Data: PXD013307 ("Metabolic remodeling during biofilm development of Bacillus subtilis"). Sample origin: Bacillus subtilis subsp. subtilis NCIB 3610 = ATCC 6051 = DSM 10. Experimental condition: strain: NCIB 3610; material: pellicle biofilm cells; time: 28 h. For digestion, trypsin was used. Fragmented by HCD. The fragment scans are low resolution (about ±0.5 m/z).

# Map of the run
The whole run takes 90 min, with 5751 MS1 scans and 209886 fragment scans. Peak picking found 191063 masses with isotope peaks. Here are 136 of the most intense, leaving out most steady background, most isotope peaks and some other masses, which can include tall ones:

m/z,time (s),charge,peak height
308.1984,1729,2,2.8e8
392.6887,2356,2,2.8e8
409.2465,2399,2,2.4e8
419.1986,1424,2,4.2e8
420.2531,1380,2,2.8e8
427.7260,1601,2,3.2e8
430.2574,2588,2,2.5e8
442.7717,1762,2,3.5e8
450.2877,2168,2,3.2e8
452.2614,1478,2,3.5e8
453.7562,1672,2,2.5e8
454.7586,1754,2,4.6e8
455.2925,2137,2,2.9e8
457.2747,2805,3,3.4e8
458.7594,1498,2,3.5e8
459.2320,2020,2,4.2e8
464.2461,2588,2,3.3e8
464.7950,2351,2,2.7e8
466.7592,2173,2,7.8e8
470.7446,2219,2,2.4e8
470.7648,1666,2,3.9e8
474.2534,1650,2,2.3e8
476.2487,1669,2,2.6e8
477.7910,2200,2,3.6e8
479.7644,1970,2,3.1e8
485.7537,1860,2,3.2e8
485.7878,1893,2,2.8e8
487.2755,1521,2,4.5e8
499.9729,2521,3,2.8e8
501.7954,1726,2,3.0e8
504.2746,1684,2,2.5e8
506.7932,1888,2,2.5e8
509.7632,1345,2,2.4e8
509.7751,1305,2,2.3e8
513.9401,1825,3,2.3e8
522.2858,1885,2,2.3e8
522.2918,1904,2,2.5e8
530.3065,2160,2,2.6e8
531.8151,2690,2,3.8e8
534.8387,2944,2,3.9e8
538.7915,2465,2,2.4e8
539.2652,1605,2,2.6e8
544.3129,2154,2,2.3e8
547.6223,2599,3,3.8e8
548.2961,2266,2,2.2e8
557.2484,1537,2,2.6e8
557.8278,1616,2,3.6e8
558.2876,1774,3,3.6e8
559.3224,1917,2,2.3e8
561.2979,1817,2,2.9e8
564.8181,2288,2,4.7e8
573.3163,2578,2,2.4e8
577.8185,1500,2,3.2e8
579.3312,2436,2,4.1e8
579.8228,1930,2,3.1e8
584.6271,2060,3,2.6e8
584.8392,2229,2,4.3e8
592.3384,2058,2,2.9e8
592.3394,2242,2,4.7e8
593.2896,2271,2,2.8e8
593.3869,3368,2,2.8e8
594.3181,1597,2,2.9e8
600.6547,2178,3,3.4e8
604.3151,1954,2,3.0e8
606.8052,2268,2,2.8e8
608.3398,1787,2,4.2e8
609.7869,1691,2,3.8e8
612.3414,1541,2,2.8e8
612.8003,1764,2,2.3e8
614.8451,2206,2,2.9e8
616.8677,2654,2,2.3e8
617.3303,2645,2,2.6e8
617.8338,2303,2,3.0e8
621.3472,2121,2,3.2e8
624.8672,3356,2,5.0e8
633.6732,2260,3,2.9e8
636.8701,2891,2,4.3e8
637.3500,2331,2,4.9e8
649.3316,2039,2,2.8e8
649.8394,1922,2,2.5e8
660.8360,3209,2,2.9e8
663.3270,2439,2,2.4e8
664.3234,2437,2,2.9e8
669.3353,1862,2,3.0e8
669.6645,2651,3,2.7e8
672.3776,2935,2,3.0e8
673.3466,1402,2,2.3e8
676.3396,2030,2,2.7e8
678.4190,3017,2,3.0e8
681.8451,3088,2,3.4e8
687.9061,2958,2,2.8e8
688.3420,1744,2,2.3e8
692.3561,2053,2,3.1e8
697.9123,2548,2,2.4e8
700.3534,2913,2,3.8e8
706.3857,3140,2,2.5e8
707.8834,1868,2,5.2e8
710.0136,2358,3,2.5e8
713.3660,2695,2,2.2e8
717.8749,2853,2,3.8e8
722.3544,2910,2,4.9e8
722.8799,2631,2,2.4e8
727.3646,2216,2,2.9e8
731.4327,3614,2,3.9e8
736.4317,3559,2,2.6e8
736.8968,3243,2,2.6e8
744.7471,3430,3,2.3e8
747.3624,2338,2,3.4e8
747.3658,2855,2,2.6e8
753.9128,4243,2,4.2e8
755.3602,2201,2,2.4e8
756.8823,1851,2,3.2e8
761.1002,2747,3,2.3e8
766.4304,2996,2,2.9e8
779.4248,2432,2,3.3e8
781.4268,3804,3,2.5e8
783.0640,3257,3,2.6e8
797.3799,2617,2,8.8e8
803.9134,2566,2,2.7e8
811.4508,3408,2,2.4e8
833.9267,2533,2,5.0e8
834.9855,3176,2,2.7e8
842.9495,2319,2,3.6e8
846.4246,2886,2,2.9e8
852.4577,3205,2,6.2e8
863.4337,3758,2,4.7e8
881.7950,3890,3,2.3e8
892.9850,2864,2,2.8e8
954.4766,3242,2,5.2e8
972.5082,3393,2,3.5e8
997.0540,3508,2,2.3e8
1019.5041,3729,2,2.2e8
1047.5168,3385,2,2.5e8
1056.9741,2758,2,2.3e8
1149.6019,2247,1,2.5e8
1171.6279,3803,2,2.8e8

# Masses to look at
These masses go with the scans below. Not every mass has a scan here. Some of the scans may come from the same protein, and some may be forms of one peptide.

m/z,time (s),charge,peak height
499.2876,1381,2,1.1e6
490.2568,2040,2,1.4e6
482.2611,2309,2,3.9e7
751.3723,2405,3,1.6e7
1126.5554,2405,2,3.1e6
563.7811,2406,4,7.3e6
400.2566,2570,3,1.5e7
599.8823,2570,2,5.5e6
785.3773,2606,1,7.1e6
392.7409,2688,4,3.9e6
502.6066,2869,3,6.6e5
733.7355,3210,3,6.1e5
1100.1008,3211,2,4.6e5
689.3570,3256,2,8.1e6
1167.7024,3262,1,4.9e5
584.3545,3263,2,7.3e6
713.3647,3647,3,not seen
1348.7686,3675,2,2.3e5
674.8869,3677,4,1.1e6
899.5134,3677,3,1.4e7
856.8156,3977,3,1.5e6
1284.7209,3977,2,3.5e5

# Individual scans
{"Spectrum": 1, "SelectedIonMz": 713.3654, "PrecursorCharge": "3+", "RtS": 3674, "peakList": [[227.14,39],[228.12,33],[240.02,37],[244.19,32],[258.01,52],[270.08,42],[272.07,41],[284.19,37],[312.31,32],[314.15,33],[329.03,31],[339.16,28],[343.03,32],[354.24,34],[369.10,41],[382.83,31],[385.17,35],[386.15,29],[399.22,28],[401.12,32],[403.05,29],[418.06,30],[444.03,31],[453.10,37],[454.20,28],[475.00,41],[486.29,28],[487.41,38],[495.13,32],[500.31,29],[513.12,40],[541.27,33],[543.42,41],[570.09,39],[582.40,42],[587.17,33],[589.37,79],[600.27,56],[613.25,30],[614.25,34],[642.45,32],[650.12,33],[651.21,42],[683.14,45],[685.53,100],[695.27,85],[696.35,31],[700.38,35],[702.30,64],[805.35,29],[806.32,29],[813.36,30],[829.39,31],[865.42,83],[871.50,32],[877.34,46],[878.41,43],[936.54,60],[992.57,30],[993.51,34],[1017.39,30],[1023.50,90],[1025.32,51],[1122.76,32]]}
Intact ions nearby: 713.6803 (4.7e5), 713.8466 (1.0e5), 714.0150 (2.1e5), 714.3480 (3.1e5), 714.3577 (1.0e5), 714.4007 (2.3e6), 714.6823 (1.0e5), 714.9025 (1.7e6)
Fragment assignments: no ion series assigned
Rank 1: none found

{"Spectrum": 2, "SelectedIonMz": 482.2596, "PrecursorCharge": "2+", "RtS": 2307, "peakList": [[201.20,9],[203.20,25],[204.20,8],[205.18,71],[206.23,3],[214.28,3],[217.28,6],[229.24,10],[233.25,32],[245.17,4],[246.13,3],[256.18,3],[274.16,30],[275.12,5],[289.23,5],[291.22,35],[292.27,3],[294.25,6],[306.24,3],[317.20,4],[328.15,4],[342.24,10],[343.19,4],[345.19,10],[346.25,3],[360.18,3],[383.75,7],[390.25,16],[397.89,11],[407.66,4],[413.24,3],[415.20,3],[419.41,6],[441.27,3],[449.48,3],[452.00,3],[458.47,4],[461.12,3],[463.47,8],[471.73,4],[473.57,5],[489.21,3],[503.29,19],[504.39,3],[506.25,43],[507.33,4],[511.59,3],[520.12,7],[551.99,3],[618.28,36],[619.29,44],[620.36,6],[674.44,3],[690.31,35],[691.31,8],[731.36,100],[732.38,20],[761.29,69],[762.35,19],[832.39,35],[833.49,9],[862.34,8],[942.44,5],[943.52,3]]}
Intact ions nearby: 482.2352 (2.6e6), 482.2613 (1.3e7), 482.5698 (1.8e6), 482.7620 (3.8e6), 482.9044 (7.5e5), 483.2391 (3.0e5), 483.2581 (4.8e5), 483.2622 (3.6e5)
Fragment assignments: y2 +MR (306.24); y4 +SL (506.25); y5 +I (619.29); y6 +A (690.31); y7 +A (761.29); y8 +A (832.39); b2 +MA (203.20); b3 +A (274.16); b4 +A (345.19); y4-NH3 (489.21); b3-H2O (256.18); y4 13C (507.33); y5 13C (620.36); y6 13C (691.31); y7 13C (762.35); y8 13C (833.49)
Rank 1: MAAAISLMR
Chance of being right: 0.99

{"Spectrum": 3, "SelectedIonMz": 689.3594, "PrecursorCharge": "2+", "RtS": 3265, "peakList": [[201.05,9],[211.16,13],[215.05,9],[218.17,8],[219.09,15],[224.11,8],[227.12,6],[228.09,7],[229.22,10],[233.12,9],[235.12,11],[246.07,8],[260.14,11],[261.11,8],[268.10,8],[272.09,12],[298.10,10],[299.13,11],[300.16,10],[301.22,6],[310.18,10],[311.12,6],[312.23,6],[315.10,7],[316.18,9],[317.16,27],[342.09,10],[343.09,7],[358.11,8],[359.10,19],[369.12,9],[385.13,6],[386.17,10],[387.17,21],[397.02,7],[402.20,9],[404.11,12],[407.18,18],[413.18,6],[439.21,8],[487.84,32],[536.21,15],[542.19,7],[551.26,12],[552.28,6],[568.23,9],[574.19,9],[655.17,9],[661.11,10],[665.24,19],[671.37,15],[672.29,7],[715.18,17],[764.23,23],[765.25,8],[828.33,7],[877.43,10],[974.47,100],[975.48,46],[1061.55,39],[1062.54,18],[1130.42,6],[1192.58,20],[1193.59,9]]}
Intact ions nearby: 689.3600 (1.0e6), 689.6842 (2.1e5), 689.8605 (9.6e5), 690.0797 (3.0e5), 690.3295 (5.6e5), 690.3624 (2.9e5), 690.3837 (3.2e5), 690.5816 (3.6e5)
Fragment assignments: y2 +LK (260.14); y3 +F (407.18); y4 +E (536.21); y5 +E (665.24); y6 +V (764.23); y7 +I (877.43); y7(2+) (439.21); y8 +P (974.47); y8(2+) (487.84); y9 +S (1061.55); y10 +M (1192.58); b3 +ANM (317.16); b4 +S (404.11); b3-H2O (299.13); b4-H2O (386.17); y6 13C (765.25); y8 13C (975.48); y9 13C (1062.54); y10 13C (1193.59)
Rank 1: ANMSPIVEEFLK
Chance of being right: 0.99

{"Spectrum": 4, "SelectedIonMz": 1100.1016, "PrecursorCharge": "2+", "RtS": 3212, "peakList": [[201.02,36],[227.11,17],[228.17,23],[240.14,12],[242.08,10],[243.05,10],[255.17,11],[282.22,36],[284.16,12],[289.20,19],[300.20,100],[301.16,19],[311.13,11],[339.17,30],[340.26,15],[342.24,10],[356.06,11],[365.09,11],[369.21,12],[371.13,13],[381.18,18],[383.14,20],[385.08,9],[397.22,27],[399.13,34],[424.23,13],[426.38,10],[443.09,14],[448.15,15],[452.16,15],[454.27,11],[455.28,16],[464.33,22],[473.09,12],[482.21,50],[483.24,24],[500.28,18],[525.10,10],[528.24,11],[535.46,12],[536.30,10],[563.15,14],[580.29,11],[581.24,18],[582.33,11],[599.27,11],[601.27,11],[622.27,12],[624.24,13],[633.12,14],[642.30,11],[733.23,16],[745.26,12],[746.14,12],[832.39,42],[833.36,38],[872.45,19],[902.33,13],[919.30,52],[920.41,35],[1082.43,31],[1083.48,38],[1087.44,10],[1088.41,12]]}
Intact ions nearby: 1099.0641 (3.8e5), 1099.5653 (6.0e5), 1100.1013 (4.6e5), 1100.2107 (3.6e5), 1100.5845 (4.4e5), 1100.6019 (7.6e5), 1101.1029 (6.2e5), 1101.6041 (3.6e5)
Fragment assignments: y4 (448.15); y6 +SS (622.27); y8 +PL (832.39); y9 +S (919.30); y10 +Y (1082.43); b2 +SI (201.02); b3 +V (300.20); b4 +V (399.13); b5 +T (500.28); b6 +V (599.27); y2-H2O (242.08); y9-NH3 (902.33); b3-H2O (282.22); b4-H2O (381.18); b5-H2O (482.21); b6-H2O (581.24); a4 (371.13); y9 13C (920.41)
Rank 1: SIVVTVQNIYYSPLSSSTLK
Chance of being right: 0.99

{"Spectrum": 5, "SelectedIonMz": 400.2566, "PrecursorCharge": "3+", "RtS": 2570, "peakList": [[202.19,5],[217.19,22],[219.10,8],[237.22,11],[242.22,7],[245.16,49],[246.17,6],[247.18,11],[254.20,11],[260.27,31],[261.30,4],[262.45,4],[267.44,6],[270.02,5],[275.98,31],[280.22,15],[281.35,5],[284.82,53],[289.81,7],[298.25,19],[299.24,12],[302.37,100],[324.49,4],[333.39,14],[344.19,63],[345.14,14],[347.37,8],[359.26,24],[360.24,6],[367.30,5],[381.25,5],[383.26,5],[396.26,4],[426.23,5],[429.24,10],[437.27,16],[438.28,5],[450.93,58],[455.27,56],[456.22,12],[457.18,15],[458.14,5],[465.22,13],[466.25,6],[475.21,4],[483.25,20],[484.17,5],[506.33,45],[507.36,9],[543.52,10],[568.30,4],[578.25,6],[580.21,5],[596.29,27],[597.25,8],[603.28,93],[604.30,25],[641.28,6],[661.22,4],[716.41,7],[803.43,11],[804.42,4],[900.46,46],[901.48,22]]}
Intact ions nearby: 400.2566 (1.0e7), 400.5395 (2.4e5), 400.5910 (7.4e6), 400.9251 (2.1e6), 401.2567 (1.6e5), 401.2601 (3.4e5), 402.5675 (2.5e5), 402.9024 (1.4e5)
Fragment assignments: y2 +IK (260.27); y3 +V (359.26); y4 +F (506.33); y5 +P (603.28); y5(2+) (302.37); y6 +L (716.41); y7 +S (803.43); y8 +P (900.46); y8(2+) (450.93); y10(2+) +GK (543.52); b4 (396.26); b5 +S (483.25); b6 +L (596.29); b7(2+) +P (347.37); b5-H2O (465.22); y3 13C (360.24); b5 13C (484.17); y4 13C (507.36); b6 13C (597.25); y5 13C (604.30); y7 13C (804.42); y8 13C (901.48)
Rank 1: IGKPSLPFVIK
Chance of being right: 0.99

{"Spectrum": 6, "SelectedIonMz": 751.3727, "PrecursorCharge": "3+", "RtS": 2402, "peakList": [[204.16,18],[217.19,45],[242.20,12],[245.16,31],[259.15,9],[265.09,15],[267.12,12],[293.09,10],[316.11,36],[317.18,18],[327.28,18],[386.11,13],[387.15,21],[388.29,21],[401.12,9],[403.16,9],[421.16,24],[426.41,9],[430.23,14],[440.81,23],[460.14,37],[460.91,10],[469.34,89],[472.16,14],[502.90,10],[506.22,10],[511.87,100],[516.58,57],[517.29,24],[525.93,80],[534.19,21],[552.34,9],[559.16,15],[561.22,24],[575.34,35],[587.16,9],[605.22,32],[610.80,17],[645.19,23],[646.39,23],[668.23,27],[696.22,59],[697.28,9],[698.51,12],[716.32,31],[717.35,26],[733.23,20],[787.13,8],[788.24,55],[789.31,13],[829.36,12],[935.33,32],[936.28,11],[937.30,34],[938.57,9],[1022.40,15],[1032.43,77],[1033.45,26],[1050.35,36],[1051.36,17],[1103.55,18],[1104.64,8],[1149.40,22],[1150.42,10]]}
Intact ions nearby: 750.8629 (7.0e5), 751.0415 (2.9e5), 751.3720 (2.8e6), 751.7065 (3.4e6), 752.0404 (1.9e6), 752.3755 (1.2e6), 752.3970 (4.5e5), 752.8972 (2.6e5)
Fragment assignments: y2 +GK (204.16); y3 +L (317.18); y5 +EA (517.29); y5(2+) (259.15); y6 +E (646.39); y7 +A (717.35); y8 +A (788.24); y9 +F (935.33); y10 +P (1032.43); y10(2+) (516.58); y11 +A (1103.55); y11(2+) (552.34); b2 +YE (293.09); b3 +H (430.23); b4 +E (559.16); b5 +H (696.22); b7(2+) +PS (440.81); b8 +G (937.30); b8(2+) (469.34); b9 +I (1050.35); b9(2+) (525.93); b10 +V (1149.40); b10(2+) (575.34); b11(2+) +A (610.80); b13(2+) +PF (733.23); a2 (265.09); a5 (668.23); a9 (1022.40); b5 13C (697.28); y8 13C (789.31); y9 13C (936.28); y10 13C (1033.45); b9 13C (1051.36); y11 13C (1104.64); b10 13C (1150.42)
Rank 1: YEHEHPSGIVAPFAAEEALGK
Chance of being right: 0.99

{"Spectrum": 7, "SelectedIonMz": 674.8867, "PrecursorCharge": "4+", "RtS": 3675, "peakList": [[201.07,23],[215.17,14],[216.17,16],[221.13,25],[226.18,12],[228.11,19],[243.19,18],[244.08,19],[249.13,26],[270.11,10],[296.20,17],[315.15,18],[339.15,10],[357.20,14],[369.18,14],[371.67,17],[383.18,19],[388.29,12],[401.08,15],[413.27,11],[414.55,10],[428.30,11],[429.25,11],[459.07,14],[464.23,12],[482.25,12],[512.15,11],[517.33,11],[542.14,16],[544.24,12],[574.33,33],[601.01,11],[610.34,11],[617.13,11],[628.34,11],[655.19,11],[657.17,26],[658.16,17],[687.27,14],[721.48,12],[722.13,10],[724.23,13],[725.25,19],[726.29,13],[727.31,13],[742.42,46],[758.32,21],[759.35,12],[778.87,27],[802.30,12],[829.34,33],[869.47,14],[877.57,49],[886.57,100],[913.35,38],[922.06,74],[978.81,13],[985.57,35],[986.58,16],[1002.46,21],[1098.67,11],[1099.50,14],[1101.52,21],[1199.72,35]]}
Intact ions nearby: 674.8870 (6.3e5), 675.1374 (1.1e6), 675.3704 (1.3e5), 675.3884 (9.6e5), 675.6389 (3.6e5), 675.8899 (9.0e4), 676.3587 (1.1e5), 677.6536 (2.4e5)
Fragment assignments: y3 +LKK (388.29); y4 +E (517.33); y5 +G (574.33); y6 +I (687.27); y7 +A (758.32); y8 +Q (886.57); y9 +V (985.57); y10 +I (1098.67); y11 +T (1199.72); y12(2+) +I (657.17); y13(2+) +E (721.48); y15(2+) +TN (829.34); b2 +LS (201.07); b7 (742.42); y8-NH3 (869.47); b3-H2O (296.20); b4-H2O (383.18); b5-H2O (482.25); b6-H2O (610.34); b6 or b12(2+) (628.34); y7 13C (759.35); y9 13C (986.58)
Rank 1: LSLSVQNLANTNEITIVQAIGELKK
Chance of being right: 0.99

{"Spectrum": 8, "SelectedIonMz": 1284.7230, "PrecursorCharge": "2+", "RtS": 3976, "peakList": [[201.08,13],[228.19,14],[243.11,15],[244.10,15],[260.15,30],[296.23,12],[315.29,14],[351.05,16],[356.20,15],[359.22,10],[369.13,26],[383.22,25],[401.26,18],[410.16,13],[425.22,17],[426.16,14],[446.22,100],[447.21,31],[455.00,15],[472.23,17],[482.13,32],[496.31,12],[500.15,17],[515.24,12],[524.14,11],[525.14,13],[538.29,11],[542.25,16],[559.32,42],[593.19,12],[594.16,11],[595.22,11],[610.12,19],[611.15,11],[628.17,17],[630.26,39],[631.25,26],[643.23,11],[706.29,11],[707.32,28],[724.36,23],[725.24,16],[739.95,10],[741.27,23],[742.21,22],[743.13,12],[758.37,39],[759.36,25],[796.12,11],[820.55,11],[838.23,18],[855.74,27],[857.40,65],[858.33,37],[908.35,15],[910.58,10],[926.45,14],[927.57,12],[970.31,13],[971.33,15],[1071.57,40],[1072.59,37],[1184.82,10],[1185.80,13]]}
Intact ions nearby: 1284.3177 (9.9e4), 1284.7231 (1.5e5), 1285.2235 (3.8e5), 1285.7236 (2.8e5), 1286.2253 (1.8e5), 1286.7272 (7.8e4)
Against scan 7, the neutral mass is about 128.09 Da lighter. The peaks in common include scan 7's b2. Shifted by that mass: that scan's y3 to 260.15 (y2 here), y5 to 446.22 (y4 here), y6 to 559.32 (y5 here), y7 to 630.26 (y6 here), y8 to 758.37 (y7 here).
Fragment assignments: y2 +LK (260.15); y4 +GE (446.22); y5 +I (559.32); y6 +A (630.26); y7 +Q (758.37); y8 +V (857.40); y10 +TI (1071.57); b2 +LS (201.08); b4 +LS (401.26); b5 +V (500.15); b6 +Q (628.17); b9 +NLA (926.45); y2-NH3 (243.11); y5-NH3 (542.25); b3-H2O (296.23); b4-H2O (383.22); b7-H2O (724.36); a5 (472.23); y11 or y22(2+) (1184.82); y4 13C (447.21); y7 13C (759.36); y8 13C (858.33)
Rank 1: LSLSVQNLANTNEITIVQAIGELK
Chance of being right: 0.99

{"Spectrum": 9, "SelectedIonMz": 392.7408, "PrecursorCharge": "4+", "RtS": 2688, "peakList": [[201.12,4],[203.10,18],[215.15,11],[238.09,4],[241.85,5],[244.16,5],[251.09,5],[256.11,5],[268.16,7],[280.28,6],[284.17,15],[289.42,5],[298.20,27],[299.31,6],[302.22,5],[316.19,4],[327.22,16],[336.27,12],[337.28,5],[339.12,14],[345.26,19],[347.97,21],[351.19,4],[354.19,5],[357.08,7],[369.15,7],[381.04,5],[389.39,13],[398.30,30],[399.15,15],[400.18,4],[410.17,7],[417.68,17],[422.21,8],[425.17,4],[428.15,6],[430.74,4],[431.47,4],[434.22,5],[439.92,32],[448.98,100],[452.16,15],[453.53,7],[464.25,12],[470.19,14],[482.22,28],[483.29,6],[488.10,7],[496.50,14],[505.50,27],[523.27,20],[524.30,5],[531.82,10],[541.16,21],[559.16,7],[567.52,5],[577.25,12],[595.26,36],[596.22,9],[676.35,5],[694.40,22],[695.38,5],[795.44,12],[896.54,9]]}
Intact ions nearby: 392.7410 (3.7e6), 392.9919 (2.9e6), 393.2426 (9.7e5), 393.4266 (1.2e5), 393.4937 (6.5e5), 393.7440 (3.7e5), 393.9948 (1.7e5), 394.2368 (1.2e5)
Fragment assignments: no ion series assigned
Rank 1: no reliable match

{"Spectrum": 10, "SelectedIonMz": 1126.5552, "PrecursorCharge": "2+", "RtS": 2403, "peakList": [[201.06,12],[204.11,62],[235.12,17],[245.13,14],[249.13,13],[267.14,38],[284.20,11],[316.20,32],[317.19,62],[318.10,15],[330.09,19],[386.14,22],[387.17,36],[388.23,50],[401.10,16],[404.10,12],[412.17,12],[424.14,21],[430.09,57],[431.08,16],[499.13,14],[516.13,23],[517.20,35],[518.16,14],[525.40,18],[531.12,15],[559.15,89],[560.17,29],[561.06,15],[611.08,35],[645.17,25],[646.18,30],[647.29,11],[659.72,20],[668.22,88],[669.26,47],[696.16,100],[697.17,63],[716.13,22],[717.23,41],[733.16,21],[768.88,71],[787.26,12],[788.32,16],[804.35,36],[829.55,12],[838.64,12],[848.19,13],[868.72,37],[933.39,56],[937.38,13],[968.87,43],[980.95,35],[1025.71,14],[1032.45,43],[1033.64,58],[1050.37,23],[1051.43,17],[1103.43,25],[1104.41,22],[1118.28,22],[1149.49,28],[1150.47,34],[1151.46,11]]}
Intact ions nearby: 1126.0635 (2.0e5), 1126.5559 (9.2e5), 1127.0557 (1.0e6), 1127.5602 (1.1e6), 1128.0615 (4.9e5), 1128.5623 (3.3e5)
Same neutral mass as scan 6, in a different charge state and at about the same time. Shared peaks include that scan's y2, y3, y5, y6, y7, y8, y10 and y11.
Fragment assignments: y2 +GK (204.11); y3 +L (317.19); y4 +A (388.23); y5 +E (517.20); y6 +E (646.18); y7 +A (717.23); y8 +A (788.32); y10 +PF (1032.45); y11 +A (1103.43); y19(2+) (980.95); b3 +YEH (430.09); b4 +E (559.15); b5 +H (696.16); b8 +PSG (937.38); b9 +I (1050.37); b10 +V (1149.49); b3-H2O (412.17); a4 (531.12); a5 (668.22); b3 13C (431.08); y5 13C (518.16); b4 13C (560.17); y6 13C (647.29); b9 13C (1051.43); y11 13C (1104.41)
Rank 1: YEHEHPSGIVAPFAAEEALGK
Chance of being right: 0.99

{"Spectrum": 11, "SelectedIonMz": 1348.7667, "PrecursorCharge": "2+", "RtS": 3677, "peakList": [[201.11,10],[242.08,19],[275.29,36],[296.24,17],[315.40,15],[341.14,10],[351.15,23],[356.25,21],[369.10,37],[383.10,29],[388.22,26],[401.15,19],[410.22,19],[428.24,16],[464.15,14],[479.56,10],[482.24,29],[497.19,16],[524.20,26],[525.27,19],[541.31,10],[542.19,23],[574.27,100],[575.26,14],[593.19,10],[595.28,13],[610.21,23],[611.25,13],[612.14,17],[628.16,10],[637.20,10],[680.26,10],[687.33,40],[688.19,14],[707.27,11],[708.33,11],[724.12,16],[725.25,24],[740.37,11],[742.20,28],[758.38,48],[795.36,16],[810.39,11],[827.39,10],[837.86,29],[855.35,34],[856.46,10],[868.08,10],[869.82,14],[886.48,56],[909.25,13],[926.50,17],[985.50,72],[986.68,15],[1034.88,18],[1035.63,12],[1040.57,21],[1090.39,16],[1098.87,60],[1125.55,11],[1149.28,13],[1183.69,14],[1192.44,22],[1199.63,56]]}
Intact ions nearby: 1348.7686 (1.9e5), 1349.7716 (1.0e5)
The same neutral mass as scan 7, in a different charge state and at about the same time. Shared peaks include that scan's b7, y3, y5, y6, y7, y8, y9 and y11.
Fragment assignments: y2 +KK (275.29); y3 +L (388.22); y5 +GE (574.27); y6 +I (687.33); y7 +A (758.38); y8 +Q (886.48); y9 +V (985.50); y11 +TI (1199.63); y20(2+) (1098.87); b2 +LS (201.11); b4 +LS (401.15); b6 +VQ (628.16); b7 +N (742.20); b8 +L (855.35); b9 +A (926.50); b10 +N (1040.57); y7-H2O (740.37); b4-H2O (383.10); b5-H2O (482.24); b6-H2O (610.21); b7-NH3 (725.25); a8 (827.39); y5 13C (575.26); y6 13C (688.19); b8 13C (856.46); y9 13C (986.68)
Rank 1: LSLSVQNLANTNEITIVQAIGELKK
Chance of being right: 0.99

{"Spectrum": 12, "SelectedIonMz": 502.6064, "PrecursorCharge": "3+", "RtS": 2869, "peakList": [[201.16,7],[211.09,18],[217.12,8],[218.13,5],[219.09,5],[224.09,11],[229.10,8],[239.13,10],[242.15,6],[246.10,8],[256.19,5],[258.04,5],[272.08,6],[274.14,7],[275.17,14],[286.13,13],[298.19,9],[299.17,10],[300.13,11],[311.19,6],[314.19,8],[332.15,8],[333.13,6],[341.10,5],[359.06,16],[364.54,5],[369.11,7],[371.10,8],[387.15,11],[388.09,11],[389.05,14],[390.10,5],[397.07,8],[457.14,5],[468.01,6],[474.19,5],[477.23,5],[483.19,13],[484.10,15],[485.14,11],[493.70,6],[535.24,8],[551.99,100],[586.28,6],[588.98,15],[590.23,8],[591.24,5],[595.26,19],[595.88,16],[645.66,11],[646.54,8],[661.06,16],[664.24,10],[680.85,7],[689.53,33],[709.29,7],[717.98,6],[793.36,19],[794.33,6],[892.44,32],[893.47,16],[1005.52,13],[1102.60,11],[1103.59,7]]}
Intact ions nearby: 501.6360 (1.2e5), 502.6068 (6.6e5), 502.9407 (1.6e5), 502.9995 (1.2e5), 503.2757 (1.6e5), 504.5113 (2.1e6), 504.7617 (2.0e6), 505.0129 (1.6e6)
Compared with scan 3, the neutral mass is about 128.09 Da heavier. Shifted by that mass: scan 3's y3 to 535.24 (y4 here), y4 to 664.24 (y5 here), y5 to 793.36 (y6 here), y6 to 892.44 (y7 here), y7 to 1005.52 (y8 here).
Fragment assignments: y2 +KK (275.17); y4 +FL (535.24); y5 +E (664.24); y6 +E (793.36); y7 +V (892.44); y7(3+) (298.19); y8 +I (1005.52); y9 +P (1102.60); y9(2+) (551.99); y10(2+) +S (595.26); y11(2+) +M (661.06); y12(2+) +N (717.98); b4-NH3 (387.15); b5-H2O (483.19); b5-NH3 (484.10); b9-H2O(2+) (477.23); y3 or y6-H2O(2+) (388.09); y6 13C (794.33); y7 13C (893.47); y9 13C (1103.59)
Rank 1: ANMSPIVEEFLKK
Chance of being right: 0.99

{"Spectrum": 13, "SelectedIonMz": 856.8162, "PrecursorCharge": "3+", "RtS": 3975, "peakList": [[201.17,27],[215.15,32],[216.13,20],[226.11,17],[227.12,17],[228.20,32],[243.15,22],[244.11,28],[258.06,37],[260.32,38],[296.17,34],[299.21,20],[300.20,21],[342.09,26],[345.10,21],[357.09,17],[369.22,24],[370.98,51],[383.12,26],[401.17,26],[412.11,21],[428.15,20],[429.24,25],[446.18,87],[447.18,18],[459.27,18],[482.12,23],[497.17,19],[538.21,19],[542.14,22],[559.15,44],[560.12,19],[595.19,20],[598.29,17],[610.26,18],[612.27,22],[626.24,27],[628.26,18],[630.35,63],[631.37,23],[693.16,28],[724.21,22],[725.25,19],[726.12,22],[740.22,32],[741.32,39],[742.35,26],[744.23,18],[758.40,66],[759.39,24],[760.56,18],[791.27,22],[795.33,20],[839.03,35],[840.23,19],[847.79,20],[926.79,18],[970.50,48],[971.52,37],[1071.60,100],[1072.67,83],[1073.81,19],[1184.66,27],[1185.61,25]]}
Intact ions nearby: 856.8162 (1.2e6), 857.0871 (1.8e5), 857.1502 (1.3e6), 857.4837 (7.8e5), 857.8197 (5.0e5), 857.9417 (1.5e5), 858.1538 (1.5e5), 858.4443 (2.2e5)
Same neutral mass as scan 8, at another charge and at about the same time. Recurring here: scan 8's b4, y2, y4, y5, y6, y7 and y10.
Fragment assignments: y2 +LK (260.32); y4 +GE (446.18); y5 +I (559.15); y6 +A (630.35); y7 +Q (758.40); y9 +IV (970.50); y10 +T (1071.60); y11 +I (1184.66); b4 (401.17); y2-NH3 (243.15); y6-H2O (612.27); y7-NH3 (741.32); b3-H2O (296.17); b4-H2O (383.12); b6-H2O (610.26); b2 or b4(2+) (201.17); y4-H2O or b8(2+) (428.15); y8(2+) or y4-NH3 (429.24); b6 or b12(2+) (628.26); y4 13C (447.18); y5 13C (560.12); y6 13C (631.37); y7 13C (759.39); y9 13C (971.52); y10 13C (1072.67); y11 13C (1185.61)
Rank 1: LSLSVQNLANTNEITIVQAIGELK
Chance of being right: 0.99

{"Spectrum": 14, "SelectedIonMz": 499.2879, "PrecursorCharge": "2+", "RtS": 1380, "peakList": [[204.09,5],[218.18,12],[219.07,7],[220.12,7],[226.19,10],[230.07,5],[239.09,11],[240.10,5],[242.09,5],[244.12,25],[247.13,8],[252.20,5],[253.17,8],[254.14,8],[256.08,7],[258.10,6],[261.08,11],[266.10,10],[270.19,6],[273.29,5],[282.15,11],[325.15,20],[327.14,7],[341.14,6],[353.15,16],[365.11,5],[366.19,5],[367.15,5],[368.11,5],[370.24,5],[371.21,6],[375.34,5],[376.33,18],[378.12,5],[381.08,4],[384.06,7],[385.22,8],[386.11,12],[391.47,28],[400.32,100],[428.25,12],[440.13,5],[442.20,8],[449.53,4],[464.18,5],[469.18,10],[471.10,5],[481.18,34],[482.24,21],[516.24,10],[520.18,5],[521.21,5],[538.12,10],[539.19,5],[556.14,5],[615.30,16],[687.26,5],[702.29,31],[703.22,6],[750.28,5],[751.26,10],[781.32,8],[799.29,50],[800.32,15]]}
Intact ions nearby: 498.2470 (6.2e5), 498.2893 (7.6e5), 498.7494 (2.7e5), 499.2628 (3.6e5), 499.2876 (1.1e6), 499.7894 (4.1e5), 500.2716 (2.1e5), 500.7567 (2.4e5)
Fragment assignments: y2 +PK (244.12); y5 +NGT (516.24); y6 +V (615.30); y7 +S (702.29); y8 +P (799.29); y8(2+) (400.32); y2-H2O (226.19); y3-H2O (327.14); y4-NH3 (385.22); b4-H2O (365.11); b5-H2O (464.18); y7 13C (703.22); y8 13C (800.32)
Rank 1: VVPSVNGTPK
Chance of being right: 0.98

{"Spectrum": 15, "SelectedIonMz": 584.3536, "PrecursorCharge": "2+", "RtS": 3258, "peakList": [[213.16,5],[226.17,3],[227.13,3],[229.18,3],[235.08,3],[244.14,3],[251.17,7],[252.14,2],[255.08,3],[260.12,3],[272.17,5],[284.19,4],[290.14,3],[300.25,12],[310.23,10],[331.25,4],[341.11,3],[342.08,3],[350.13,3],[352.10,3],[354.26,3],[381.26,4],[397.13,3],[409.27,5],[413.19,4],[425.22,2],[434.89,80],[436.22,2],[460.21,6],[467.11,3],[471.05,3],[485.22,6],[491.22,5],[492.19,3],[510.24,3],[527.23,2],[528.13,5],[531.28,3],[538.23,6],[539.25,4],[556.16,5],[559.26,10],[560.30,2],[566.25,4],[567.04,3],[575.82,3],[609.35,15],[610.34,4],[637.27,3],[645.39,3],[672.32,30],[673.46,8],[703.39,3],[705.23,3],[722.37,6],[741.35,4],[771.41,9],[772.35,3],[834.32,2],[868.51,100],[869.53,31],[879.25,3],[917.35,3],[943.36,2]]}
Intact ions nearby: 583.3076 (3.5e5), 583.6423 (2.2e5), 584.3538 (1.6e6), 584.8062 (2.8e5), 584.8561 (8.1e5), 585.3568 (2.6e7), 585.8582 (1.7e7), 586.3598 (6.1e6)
Fragment assignments: y2 +LK (260.12); y3 +A (331.25); y4 +E (460.21); y5 +V (559.26); y6 +L (672.32); y7 +V (771.41); y8 +P (868.51); y8(2+) (434.89); b3 +DAI (300.25); b4 +P (397.13); b6 +VL (609.35); a3 (272.17); y5 13C (560.30); b6 13C (610.34); y6 13C (673.46); y7 13C (772.35); y8 13C (869.53)
Rank 1: DAIPVLVEALK
Chance of being right: 0.99

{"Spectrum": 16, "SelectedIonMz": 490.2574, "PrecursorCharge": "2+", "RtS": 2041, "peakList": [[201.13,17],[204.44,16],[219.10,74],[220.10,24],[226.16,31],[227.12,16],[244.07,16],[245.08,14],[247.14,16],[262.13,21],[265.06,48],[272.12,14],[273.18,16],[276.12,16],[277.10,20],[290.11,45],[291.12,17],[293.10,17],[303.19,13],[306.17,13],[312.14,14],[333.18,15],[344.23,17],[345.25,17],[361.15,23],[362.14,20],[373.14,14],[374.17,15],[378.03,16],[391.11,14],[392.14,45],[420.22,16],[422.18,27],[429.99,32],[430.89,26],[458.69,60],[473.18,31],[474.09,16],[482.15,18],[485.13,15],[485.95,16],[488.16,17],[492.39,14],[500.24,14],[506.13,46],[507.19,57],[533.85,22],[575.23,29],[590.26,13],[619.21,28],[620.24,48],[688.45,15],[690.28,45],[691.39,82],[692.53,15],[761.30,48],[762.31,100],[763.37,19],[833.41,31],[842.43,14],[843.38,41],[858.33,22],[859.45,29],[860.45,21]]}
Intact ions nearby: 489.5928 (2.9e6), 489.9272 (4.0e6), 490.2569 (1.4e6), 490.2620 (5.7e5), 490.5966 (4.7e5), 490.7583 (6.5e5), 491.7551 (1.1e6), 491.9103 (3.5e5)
Compared with scan 2, the neutral mass is about 16.00 Da heavier. Shared peaks include scan 2's y2, y4, y5, y6 and y7. Shifted by that mass: scan 2's b2 to 219.10, b3 to 290.11.
Fragment assignments: y2 +MR (306.17); y4 +SL (506.13); y5 +I (619.21); y6 +A (690.28); y7 +A (761.30); b2 +M(ox)A (219.10); b3 +A (290.11); y4-H2O (488.16)
Rank 1: M(ox)AAAISLMR
Chance of being right: 0.99

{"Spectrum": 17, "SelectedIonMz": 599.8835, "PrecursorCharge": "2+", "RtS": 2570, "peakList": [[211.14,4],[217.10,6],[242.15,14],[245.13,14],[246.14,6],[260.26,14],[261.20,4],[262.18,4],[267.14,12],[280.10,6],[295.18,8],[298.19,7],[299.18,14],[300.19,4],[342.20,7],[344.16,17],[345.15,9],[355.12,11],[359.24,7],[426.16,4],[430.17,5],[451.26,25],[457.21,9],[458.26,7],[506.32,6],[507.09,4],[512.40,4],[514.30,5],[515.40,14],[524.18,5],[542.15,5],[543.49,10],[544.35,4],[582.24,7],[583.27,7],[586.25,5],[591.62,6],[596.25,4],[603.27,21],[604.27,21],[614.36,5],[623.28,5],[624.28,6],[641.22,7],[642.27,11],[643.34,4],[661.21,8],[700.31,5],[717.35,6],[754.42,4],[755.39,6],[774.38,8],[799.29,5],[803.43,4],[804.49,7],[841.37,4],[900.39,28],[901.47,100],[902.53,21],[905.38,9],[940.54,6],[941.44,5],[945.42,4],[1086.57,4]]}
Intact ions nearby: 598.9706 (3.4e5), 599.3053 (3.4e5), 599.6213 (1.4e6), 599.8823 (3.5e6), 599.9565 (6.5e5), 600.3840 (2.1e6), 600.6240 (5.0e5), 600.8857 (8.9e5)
The same neutral mass as scan 5, at another charge and at about the same time. Recurring here: scan 5's y2, y3, y4, y5, y7, y8, y8(2+) and y10(2+).
Fragment assignments: y2 +IK (260.26); y3 +V (359.24); y4 +F (506.32); y5 +P (603.27); y7 +SL (803.43); y8 +P (900.39); y8(2+) (451.26); y10(2+) +GK (543.49); b3 +IGK (299.18); b6 +PSL (596.25); y3-NH3 (342.20); y5-NH3 (586.25); y2-H2O or b5(2+) (242.15)
Rank 1: IGKPSLPFVIK
Chance of being right: 0.99

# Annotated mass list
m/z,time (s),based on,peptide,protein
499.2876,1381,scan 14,VVPSVNGTPK,remB
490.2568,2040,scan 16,M(ox)AAAISLMR,skfG
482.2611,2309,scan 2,MAAAISLMR,skfG
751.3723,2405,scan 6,YEHEHPSGIVAPFAAEEALGK,skfG
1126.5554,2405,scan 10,YEHEHPSGIVAPFAAEEALGK,skfG
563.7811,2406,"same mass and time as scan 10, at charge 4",YEHEHPSGIVAPFAAEEALGK,skfG
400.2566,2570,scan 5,IGKPSLPFVIK,skfG
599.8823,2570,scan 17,IGKPSLPFVIK,skfG
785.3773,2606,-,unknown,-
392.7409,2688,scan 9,unknown,-
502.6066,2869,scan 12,ANMSPIVEEFLKK,remB
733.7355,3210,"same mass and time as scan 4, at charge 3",SIVVTVQNIYYSPLSSSTLK,remB
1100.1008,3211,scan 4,SIVVTVQNIYYSPLSSSTLK,remB
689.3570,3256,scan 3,ANMSPIVEEFLK,remB
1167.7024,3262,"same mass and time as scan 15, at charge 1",DAIPVLVEALK,skfG
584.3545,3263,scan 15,DAIPVLVEALK,skfG
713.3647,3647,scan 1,unknown,-
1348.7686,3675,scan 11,LSLSVQNLANTNEITIVQAIGELKK,skfG
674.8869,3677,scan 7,LSLSVQNLANTNEITIVQAIGELKK,skfG
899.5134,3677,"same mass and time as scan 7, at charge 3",LSLSVQNLANTNEITIVQAIGELKK,skfG
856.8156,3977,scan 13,LSLSVQNLANTNEITIVQAIGELK,skfG
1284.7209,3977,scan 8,LSLSVQNLANTNEITIVQAIGELK,skfG

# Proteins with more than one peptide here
- Scans 2, 5, 6, 7, 8, 10, 11, 13, 15, 16 and 17: 6 peptides of Uncharacterized protein SkfG (skfG, O31429). These scans cover residues 8-32, 36-46, 86-105 and 140-160 of its 171 residues.
- Scans 3, 4, 12 and 14: 4 peptides of Extracellular matrix regulatory protein B (remB, P37525). These scans cover residues 24-36 and 41-70 of its 81 residues.